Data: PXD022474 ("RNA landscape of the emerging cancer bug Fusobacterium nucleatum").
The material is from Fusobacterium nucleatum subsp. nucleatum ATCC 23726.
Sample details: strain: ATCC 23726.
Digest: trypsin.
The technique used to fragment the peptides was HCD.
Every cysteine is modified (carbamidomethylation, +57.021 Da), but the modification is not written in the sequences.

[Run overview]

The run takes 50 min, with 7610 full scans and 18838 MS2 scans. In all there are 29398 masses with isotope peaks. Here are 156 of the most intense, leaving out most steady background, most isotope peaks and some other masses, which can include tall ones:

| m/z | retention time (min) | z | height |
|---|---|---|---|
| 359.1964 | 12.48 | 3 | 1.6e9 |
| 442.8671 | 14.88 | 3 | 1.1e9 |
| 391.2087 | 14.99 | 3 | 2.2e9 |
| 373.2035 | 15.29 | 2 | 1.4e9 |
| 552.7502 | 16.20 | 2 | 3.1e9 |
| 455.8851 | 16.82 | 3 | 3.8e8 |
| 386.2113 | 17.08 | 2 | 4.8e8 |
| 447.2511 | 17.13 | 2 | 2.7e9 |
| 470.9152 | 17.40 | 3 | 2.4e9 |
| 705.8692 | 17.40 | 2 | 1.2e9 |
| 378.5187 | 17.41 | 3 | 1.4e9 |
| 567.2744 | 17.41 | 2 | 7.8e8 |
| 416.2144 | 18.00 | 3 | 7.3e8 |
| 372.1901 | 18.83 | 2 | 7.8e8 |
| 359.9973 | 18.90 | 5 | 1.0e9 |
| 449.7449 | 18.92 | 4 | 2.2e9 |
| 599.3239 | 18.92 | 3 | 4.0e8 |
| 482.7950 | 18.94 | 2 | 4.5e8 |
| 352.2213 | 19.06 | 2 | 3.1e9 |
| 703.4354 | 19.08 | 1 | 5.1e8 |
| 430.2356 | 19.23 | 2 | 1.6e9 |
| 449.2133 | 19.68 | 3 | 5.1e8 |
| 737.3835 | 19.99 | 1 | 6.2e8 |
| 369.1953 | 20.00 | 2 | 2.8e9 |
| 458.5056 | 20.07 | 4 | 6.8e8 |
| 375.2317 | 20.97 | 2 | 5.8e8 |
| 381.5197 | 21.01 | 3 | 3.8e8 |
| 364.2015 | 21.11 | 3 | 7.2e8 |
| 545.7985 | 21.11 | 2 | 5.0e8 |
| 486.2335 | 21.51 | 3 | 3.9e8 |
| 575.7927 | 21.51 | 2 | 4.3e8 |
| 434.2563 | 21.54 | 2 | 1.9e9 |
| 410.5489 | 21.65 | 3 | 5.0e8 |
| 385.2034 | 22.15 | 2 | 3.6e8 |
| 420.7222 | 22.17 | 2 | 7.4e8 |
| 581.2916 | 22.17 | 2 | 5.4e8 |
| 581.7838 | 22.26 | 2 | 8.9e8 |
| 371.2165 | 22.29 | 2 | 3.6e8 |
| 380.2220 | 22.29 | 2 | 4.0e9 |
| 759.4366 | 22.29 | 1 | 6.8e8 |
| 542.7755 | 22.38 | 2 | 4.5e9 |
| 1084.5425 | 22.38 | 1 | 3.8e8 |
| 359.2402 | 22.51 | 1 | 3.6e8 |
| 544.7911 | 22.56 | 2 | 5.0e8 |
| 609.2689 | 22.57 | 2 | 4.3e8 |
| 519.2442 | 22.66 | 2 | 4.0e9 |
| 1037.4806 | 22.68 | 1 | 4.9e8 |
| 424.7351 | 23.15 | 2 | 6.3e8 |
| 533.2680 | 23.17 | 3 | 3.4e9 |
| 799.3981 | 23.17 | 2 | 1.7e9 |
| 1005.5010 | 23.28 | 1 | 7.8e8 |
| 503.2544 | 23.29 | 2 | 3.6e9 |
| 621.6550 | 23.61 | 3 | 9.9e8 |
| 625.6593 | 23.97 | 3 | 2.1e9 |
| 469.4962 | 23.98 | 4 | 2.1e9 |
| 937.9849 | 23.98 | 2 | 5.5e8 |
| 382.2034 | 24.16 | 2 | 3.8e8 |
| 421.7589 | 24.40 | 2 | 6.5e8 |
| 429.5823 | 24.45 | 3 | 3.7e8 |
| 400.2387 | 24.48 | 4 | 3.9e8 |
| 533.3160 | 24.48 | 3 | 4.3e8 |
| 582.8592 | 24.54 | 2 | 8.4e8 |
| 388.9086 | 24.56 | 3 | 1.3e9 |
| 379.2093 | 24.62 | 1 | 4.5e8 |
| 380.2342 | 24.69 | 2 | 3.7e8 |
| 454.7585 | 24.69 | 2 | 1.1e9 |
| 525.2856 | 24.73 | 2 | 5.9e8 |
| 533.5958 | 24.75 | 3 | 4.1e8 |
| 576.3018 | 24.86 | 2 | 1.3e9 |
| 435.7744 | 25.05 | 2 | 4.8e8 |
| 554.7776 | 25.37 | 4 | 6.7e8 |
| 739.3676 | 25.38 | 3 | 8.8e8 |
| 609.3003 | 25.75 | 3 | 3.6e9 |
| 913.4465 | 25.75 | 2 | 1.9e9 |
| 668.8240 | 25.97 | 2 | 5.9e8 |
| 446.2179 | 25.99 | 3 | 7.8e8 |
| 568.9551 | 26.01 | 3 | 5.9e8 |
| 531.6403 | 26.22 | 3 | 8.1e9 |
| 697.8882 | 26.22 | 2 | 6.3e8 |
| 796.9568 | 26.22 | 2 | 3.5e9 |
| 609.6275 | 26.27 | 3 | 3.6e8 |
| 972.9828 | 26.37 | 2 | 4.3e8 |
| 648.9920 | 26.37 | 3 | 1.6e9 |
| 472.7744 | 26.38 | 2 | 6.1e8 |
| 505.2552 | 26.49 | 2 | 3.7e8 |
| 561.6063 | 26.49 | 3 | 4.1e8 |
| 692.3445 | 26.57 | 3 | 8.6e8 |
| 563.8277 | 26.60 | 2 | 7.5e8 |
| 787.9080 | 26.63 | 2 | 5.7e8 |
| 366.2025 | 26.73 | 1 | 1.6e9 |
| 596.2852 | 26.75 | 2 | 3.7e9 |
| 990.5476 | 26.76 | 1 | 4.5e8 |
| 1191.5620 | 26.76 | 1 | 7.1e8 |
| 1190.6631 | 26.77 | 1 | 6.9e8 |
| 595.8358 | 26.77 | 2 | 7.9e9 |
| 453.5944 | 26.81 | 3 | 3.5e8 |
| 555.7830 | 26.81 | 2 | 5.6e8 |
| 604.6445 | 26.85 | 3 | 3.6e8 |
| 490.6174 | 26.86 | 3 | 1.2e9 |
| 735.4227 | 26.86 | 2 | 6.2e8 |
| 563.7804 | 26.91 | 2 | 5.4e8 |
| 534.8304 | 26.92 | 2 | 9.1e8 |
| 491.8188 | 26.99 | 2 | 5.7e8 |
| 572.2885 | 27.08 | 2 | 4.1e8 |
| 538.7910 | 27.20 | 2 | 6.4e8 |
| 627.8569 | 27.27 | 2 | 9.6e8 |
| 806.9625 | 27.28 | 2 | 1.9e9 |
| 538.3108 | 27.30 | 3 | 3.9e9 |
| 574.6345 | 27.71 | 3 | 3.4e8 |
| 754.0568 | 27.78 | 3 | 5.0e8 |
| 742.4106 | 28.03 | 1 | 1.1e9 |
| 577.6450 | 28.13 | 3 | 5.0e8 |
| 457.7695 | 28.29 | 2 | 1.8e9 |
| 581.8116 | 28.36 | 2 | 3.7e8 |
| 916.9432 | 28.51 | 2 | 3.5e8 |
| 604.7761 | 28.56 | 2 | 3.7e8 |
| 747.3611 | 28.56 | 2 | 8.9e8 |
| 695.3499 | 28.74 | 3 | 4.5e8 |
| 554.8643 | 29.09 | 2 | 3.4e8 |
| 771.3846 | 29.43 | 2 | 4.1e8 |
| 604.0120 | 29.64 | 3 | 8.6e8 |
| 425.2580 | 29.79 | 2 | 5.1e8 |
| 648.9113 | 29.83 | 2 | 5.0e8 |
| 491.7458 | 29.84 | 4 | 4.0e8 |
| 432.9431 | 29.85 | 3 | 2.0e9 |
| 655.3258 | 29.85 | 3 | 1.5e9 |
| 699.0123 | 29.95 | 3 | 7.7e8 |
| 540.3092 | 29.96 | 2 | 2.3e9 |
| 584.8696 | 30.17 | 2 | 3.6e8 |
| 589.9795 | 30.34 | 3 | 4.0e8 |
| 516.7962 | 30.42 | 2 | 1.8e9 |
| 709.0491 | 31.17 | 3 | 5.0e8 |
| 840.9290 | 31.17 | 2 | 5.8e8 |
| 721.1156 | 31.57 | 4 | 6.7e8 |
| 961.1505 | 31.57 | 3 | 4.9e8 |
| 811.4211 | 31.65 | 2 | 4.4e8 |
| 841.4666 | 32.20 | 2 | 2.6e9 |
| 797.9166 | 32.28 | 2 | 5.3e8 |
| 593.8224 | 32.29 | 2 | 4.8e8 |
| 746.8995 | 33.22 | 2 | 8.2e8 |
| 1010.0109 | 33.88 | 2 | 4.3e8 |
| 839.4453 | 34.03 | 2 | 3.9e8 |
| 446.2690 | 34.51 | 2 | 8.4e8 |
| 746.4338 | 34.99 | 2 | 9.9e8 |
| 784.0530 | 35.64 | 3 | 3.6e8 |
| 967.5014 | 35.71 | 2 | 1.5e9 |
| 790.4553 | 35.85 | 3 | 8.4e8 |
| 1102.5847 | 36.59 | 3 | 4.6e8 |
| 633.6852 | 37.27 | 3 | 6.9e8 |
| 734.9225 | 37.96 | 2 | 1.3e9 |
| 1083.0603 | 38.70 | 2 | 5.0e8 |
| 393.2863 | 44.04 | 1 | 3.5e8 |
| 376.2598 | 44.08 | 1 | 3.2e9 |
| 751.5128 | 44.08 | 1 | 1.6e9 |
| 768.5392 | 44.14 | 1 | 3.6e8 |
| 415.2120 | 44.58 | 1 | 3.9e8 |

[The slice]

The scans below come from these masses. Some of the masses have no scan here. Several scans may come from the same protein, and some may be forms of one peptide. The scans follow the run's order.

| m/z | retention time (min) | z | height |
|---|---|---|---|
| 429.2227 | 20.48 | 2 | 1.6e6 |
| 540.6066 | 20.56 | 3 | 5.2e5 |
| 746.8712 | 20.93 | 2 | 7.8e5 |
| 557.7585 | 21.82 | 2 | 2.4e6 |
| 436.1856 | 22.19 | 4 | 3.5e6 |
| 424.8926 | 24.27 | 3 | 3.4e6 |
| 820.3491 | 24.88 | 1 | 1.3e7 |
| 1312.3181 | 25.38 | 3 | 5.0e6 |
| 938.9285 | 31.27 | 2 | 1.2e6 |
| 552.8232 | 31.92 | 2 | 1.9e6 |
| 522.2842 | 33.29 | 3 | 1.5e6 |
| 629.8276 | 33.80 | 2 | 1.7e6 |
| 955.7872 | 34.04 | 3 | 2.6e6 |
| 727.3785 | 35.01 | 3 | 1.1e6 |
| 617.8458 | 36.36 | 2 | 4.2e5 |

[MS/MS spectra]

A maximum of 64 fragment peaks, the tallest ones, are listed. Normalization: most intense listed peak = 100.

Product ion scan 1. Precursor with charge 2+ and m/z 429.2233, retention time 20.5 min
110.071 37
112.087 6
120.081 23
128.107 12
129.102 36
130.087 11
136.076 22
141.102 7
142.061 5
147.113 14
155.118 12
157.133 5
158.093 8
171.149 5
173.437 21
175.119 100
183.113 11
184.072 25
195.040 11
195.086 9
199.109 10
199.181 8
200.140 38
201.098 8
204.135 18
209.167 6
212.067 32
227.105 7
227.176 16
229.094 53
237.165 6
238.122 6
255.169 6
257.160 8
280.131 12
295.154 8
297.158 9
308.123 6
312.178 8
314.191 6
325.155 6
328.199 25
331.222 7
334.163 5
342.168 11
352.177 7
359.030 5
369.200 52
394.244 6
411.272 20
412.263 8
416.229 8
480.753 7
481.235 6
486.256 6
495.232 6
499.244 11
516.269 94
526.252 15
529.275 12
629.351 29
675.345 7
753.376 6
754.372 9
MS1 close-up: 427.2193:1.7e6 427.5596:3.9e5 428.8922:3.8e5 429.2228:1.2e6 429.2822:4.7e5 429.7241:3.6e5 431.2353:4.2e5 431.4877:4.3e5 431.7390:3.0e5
Matched peaks: 175.119 = y1+ +R; 312.178 = y2+ +H; 369.200 = y3+ +G; 516.269 = y4+ +F; 629.351 = y5+ +I; 229.094 = b2+ +NN; 342.168 = b6++; 158.093 = y1-NH3+; 295.154 = y2-NH3+; 352.177 = y3-NH3+; 499.244 = y4-NH3+; 212.067 = b2-NH3+; 325.155 = b3-NH3+; 201.098 = a2+; 195.086 = int(GH); 110.071 = immonium H; 112.087 = immonium R-NH3; 120.081 = immonium F
Leading candidate: NNIFGHR
Estimated confidence: high, 99%
From: Putative adenylate-forming enzyme (paaK, D5RCS8)

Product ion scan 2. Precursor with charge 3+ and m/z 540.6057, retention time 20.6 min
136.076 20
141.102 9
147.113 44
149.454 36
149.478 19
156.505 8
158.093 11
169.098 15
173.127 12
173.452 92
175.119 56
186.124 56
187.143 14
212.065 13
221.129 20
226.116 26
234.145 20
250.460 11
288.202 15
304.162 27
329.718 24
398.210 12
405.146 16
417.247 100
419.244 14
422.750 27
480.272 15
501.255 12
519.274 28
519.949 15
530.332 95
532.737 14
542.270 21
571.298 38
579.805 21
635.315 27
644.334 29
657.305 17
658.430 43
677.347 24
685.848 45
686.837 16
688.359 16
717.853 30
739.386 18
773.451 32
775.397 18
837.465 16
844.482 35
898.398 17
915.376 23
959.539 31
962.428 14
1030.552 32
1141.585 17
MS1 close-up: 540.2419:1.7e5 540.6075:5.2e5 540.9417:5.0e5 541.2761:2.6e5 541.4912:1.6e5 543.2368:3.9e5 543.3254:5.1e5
Matched peaks: 175.119 = y1+ +R; 304.162 = y2+ +E; 417.247 = y3+ +L; 530.332 = y4+ +I; 658.430 = y5+ +K; 329.718 = y5++; 773.451 = y6+ +D; 844.482 = y7+ +A; 422.750 = y7++; 1030.552 = y9+ +AD; 579.805 = y10++ +Q; 644.334 = y11++ +E; 717.853 = y12++ +M[Oxidation]; 186.124 = b2+ +GK; 158.093 = y1-NH3+; 1141.585 = y10-NH3+; 571.298 = y10-NH3++; 685.848 = y12-CH4SO++; 169.098 = b2-NH3+; 898.398 = b9-CH4SO+; 519.274 = p-CH4SO+++; 405.146 = int(M[Oxidation]EQ)
Leading candidate: GKM[Oxidation]EQADADKILER
Estimated confidence: high, 99%
From: 3-hydroxyacyl-CoA dehydrogenase, NAD binding domain protein (hbd, D5RAC0)

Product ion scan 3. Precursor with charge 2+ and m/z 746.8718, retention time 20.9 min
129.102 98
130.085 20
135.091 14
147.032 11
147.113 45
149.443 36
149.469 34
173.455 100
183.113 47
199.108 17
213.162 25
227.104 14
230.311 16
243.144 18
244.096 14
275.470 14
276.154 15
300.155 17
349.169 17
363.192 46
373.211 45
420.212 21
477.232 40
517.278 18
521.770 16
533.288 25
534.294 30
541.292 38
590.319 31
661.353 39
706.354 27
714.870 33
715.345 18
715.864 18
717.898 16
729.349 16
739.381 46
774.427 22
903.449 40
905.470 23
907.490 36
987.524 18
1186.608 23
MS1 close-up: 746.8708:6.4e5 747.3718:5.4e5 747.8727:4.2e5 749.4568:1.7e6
Matched peaks: 147.113 = y1+ +K; 276.154 = y2+ +E; 363.192 = y3+ +S; 477.232 = y4+ +N; 590.319 = y5+ +L; 661.353 = y6+ +A; 774.427 = y7+ +I; 243.144 = b2+ +KN; 129.102 = y1-H2O+; 130.085 = y1-NH3+; 714.870 = p-CH4SO++
Leading candidate: KNEAM[Oxidation]EIALNSEK
Estimated confidence: high, 99%
From: Putative adenylate-forming enzyme (paaK, D5RCS8)

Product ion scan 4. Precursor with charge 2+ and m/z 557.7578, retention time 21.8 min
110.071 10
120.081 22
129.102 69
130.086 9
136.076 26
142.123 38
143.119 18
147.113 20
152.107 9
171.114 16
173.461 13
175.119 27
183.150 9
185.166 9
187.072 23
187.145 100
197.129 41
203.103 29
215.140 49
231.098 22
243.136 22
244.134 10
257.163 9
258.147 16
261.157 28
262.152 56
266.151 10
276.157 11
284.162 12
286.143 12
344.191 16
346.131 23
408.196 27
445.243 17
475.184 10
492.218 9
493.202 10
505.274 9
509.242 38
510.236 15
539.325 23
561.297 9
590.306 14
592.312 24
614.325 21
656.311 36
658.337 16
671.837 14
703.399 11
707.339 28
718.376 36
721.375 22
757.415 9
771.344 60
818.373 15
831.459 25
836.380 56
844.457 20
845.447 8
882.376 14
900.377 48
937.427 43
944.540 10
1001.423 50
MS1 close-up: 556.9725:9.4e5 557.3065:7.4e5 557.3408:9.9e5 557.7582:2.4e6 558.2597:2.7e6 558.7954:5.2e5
Matched peaks: 147.113 = y1+ +K; 261.157 = y2+ +N; 408.196 = y3+ +M[Oxidation]; 509.242 = y4+ +T; 656.311 = y5+ +F; 771.344 = y6+ +D; 900.377 = y7+ +E; 1001.423 = y8+ +T; 215.140 = b2+ +IT; 707.339 = b6+; 129.102 = y1-H2O+; 130.086 = y1-NH3+; 244.134 = y2-NH3+; 445.243 = y4-CH4SO+; 492.218 = y4-NH3+; 592.312 = y5-CH4SO+; 836.380 = y7-CH4SO+; 882.376 = y7-H2O+; 937.427 = y8-CH4SO+; 197.129 = b2-H2O+; 187.145 = a2+; 120.081 = immonium F
Leading candidate: ITEDFTM[Oxidation]NK
Estimated confidence: high, 99%
From: Putative adenylate-forming enzyme (paaK, D5RCS8)

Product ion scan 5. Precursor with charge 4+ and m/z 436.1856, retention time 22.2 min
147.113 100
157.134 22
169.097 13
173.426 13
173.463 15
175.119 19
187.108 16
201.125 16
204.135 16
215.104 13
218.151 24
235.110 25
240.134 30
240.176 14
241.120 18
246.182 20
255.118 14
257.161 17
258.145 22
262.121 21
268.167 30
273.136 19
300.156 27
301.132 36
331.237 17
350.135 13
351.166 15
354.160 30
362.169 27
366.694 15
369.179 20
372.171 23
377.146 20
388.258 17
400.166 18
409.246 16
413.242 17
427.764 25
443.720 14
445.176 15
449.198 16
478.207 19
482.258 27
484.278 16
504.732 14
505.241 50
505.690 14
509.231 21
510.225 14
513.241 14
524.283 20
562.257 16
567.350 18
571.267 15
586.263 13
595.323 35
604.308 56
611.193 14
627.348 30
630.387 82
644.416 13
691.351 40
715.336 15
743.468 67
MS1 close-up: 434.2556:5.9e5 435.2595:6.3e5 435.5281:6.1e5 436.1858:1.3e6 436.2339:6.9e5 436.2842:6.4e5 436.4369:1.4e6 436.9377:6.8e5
Matched peaks: no ion series assigned
Leading candidate: no reliable match

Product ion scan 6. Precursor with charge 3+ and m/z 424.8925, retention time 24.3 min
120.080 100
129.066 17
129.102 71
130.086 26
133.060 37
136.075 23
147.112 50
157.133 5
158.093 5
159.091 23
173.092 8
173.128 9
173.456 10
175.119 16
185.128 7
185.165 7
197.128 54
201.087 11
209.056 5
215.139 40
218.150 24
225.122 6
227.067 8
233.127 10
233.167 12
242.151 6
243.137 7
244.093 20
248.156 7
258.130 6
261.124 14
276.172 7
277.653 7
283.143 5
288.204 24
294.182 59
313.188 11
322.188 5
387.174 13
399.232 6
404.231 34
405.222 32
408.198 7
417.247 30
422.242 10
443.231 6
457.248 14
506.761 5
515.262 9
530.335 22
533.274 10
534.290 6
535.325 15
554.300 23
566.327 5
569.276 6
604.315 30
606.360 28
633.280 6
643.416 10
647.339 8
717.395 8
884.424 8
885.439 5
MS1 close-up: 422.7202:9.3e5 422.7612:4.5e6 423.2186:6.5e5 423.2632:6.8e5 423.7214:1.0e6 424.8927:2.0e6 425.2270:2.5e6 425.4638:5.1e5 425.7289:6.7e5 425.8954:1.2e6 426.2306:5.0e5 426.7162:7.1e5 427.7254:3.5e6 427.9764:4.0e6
Matched peaks: 147.112 = y1+ +K; 294.182 = y2+ +F; 457.248 = y3+ +Y; 554.300 = y4+ +P; 277.653 = y4++; 884.424 = y7+ +ENS; 506.761 = y8++ +K; 129.102 = y1-H2O+; 130.086 = y1-NH3+; 276.172 = y2-H2O+; 233.167 = a2+; 120.080 = immonium F; 136.075 = immonium Y
Leading candidate: FLKENSPYFK
Estimated confidence: high, 99%
From: Putative adenylate-forming enzyme (paaK, D5RCS8)

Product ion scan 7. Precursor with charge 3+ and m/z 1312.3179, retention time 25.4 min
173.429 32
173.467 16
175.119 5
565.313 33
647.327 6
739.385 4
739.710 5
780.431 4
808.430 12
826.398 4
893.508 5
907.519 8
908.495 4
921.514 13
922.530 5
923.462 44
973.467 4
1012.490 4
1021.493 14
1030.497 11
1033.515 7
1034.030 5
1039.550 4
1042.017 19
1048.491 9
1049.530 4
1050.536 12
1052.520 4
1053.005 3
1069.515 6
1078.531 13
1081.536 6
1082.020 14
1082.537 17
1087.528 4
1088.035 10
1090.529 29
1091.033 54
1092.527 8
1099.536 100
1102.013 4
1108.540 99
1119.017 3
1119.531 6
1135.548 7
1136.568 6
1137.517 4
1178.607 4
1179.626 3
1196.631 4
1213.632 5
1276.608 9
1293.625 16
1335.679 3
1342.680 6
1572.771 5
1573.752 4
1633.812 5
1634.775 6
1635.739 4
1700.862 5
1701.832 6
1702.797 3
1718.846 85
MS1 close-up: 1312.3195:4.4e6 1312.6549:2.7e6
Matched peaks: no ion series assigned
Leading candidate: none found

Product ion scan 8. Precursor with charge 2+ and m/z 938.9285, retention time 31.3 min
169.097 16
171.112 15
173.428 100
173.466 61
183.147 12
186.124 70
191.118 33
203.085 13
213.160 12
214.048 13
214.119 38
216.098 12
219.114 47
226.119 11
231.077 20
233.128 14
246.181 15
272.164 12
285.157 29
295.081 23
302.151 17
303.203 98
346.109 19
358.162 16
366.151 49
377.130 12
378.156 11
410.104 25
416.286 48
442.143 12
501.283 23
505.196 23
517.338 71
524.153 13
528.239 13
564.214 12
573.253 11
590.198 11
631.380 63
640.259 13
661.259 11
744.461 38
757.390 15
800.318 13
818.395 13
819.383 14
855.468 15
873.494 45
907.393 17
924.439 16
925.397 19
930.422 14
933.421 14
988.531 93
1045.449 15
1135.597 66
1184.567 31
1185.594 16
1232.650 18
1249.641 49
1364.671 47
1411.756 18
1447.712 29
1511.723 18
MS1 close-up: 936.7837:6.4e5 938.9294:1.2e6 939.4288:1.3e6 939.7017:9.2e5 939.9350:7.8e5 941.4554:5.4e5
Matched peaks: 246.181 = y2+ +VK; 303.203 = y3+ +G; 416.286 = y4+ +L; 517.338 = y5+ +T; 631.380 = y6+ +N; 744.461 = y7+ +L; 873.494 = y8+ +E; 988.531 = y9+ +D; 1135.597 = y10+ +F; 1249.641 = y11+ +N; 1364.671 = y12+ +D; 1511.723 = y13+ +M[Oxidation]; 219.114 = b2+ +AF; 366.151 = b3+ +M[Oxidation]; 1447.712 = y13-CH4SO+; 302.151 = b3-CH4SO+; 564.214 = b5-CH4SO+; 191.118 = a2+; 930.422 = p-NH3++; 171.112 = int(LG); 216.098 = int(NT); 295.081 = int(M[Oxidation]M[Oxidation]); 358.162 = int(DEL); 410.104 = int(M[Oxidation]M[Oxidation]D); 442.143 = int(FM[Oxidation]M[Oxidation])
Leading candidate: AFM[Oxidation]M[Oxidation]DNFDELNTLGVK
Estimated confidence: high, 99%
From: Putative adenylate-forming enzyme (paaK, D5RCS8)

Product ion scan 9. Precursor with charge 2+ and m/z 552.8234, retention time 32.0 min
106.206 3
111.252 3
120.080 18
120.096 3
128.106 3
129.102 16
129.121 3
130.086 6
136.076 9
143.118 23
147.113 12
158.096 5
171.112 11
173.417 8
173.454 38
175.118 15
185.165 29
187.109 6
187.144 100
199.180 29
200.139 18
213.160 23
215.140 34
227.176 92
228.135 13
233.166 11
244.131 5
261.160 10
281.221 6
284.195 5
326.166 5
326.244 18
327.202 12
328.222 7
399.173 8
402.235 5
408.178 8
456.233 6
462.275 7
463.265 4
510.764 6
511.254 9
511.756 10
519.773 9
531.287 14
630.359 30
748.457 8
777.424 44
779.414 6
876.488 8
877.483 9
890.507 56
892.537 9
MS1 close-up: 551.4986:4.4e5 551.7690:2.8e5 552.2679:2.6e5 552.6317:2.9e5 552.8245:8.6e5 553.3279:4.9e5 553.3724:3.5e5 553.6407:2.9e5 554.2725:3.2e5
Matched peaks: 175.118 = y1+ +R; 531.287 = y4+ +ENI; 630.359 = y5+ +V; 777.424 = y6+ +F; 890.507 = y7+ +L; 215.140 = b2+ +TI; 328.222 = b3+ +L; 187.144 = a2+; 120.080 = immonium F
Leading candidate: TILFVENIR
Estimated confidence: high, 98%
From: Putative adenylate-forming enzyme (paaK, D5RCS8)

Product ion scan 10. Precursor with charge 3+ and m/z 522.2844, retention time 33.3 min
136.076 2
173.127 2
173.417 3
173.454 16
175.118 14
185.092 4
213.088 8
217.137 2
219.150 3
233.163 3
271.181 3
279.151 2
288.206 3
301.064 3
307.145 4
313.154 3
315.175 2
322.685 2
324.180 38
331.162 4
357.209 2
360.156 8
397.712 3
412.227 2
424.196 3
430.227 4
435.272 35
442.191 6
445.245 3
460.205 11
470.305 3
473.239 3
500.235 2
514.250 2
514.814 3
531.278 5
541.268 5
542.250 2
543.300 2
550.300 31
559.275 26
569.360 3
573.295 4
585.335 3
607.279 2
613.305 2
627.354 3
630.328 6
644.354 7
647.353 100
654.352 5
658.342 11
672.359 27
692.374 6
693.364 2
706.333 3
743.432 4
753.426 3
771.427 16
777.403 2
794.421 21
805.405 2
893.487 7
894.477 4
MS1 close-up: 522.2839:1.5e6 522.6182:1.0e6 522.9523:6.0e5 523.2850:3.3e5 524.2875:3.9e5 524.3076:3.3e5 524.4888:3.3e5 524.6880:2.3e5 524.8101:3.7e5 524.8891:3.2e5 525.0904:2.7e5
Matched peaks: 175.118 = y1+ +R; 288.206 = y2+ +I; 435.272 = y3+ +F; 550.300 = y4+ +D; 647.353 = y5+ +P; 324.180 = y5++; 794.421 = y6+ +F; 397.712 = y6++; 893.487 = y7+ +V; 331.162 = b3+ +SDK; 460.205 = b4+ +E; 559.275 = b5+ +V; 672.359 = b6+ +I; 771.427 = b7+ +V; 630.328 = y5-NH3+; 315.175 = y5-H2O++; 777.403 = y6-NH3+; 313.154 = b3-H2O+; 442.191 = b4-H2O+; 541.268 = b5-H2O+; 542.250 = b5-NH3+; 654.352 = b6-H2O+; 531.278 = a5+; 743.432 = a7+; 185.092 = int(PD-CO); 213.088 = int(PD); 360.156 = int(FPD); 473.239 = int(PDFI)
Leading candidate: SDKEVIVFPDFIR
Estimated confidence: high, 99%
From: Putative adenylate-forming enzyme (paaK, D5RCS8)

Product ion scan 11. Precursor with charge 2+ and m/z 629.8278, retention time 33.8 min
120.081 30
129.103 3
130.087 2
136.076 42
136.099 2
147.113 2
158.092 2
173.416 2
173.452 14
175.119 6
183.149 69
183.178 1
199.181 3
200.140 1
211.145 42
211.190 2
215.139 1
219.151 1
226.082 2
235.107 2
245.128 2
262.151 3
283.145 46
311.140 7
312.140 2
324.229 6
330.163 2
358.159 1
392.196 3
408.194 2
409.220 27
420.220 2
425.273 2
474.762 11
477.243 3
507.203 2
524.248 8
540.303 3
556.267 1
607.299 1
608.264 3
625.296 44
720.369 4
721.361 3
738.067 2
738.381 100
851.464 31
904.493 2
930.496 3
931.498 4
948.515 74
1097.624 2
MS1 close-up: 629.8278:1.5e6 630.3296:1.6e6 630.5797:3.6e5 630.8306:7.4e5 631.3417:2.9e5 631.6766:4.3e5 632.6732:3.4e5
Matched peaks: 175.119 = y1+ +R; 262.151 = y2+ +S; 409.220 = y3+ +F; 524.248 = y4+ +D; 625.296 = y5+ +T; 738.381 = y6+ +I; 851.464 = y7+ +I; 948.515 = y8+ +P; 474.762 = y8++; 311.140 = b2+ +FY; 408.194 = b3+ +P; 158.092 = y1-NH3+; 245.128 = y2-NH3+; 392.196 = y3-NH3+; 608.264 = y5-NH3+; 720.369 = y6-H2O+; 721.361 = y6-NH3+; 931.498 = y8-NH3+; 283.145 = a2+; 183.149 = int(PI-CO); 211.145 = int(PI); 215.139 = int(IT); 235.107 = int(FS); 324.229 = int(PII); 425.273 = int(PIIT); 540.303 = int(PIITD); 120.081 = immonium F; 136.076 = immonium Y
Leading candidate: FYPIITDFSR
Estimated confidence: high, 99%
From: Putative adenylate-forming enzyme (paaK, D5RCS8)

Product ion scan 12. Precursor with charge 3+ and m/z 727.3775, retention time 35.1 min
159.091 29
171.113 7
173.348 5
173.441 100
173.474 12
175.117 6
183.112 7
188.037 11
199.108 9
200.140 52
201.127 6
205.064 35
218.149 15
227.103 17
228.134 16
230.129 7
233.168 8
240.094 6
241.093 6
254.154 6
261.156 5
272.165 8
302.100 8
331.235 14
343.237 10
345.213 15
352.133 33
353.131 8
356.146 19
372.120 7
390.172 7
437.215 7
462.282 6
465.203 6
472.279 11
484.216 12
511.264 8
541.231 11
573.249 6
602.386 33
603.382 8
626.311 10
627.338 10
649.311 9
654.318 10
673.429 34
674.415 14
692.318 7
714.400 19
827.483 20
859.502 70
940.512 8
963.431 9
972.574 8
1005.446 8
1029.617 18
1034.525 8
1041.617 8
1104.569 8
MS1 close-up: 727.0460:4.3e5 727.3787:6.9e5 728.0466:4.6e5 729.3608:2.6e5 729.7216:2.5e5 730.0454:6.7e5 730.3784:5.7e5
Matched peaks: 218.149 = y2+ +AK; 331.235 = y3+ +L; 602.386 = y6+ +GTI; 673.429 = y7+ +A; 859.502 = y8+ +W; 972.574 = y9+ +I; 1029.617 = y10+ +G; 205.064 = b2+ +GM[Oxidation]; 352.133 = b3+ +F; 200.140 = y2-H2O+; 201.127 = y2-NH3+; 649.311 = b6-H2O+; 356.146 = int(PEE); 159.091 = immonium W
Leading candidate: GM[Oxidation]FITTPEEQGIWAGTILAK via the M+1 peak
Estimated confidence: fairly high, 90%
From: Putative adenylate-forming enzyme (paaK, D5RCS8)

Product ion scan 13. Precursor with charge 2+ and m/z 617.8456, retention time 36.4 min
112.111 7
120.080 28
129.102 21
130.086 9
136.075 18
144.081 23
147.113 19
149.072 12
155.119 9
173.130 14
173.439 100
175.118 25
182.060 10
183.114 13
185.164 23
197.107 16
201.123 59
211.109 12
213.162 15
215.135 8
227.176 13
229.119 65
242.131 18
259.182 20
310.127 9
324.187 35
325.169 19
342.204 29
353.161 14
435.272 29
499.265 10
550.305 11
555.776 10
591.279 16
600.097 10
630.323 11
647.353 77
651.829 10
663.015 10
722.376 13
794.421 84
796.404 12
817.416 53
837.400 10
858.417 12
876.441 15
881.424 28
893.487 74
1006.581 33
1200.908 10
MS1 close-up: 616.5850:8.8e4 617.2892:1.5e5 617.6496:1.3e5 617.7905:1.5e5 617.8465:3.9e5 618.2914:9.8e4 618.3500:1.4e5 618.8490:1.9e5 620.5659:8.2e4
Relative to scan 10, the neutral mass is about 330.15 Da lighter. Recurring here: scan 10's y1+, y3+, y4+, y5+, y6+ and y7+. Shifted by that mass: that scan's b5+ to 229.119 (b2+ here), b6+ to 342.204 (b3+ here).
Matched peaks: 175.118 = y1+ +R; 435.272 = y3+ +FI; 550.305 = y4+ +D; 647.353 = y5+ +P; 794.421 = y6+ +F; 893.487 = y7+ +V; 1006.581 = y8+ +I; 229.119 = b2+ +EV; 342.204 = b3+ +I; 630.323 = y5-NH3+; 211.109 = b2-H2O+; 324.187 = b3-H2O+; 201.123 = a2+; 185.164 = int(VI-CO); 213.162 = int(VI); 120.080 = immonium F
Leading candidate: EVIVFPDFIR
Estimated confidence: high, 99%
From: Putative adenylate-forming enzyme (paaK, D5RCS8)

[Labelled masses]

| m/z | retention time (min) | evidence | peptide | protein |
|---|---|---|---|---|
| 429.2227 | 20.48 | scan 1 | NNIFGHR | paaK |
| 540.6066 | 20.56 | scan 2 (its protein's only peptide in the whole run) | GKM[Oxidation]EQADADKILER | hbd (rests on one peptide) |
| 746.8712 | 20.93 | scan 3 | KNEAM[Oxidation]EIALNSEK | paaK |
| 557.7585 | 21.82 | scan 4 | ITEDFTM[Oxidation]NK | paaK |
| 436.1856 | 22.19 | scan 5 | unknown | - |
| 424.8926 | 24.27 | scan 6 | FLKENSPYFK | paaK |
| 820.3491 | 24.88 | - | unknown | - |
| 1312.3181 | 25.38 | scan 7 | unknown | - |
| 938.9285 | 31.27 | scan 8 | AFM[Oxidation]M[Oxidation]DNFDELNTLGVK | paaK |
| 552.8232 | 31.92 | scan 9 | TILFVENIR | paaK |
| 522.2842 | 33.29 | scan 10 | SDKEVIVFPDFIR | paaK |
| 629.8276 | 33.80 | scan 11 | FYPIITDFSR | paaK |
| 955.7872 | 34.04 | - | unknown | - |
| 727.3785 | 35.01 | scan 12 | GM[Oxidation]FITTPEEQGIWAGTILAK via the M+1 peak | paaK |
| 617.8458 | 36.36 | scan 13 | EVIVFPDFIR | paaK |

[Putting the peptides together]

- Scans 1, 3, 4, 6, 8, 9, 10, 11, 12 and 13: 10 peptides of Putative adenylate-forming enzyme (paaK, D5RCS8). These scans cover residues 47-56, 60-97, 121-140, 145-151, 286-295, 342-354 and 356-364 of its 431 residues.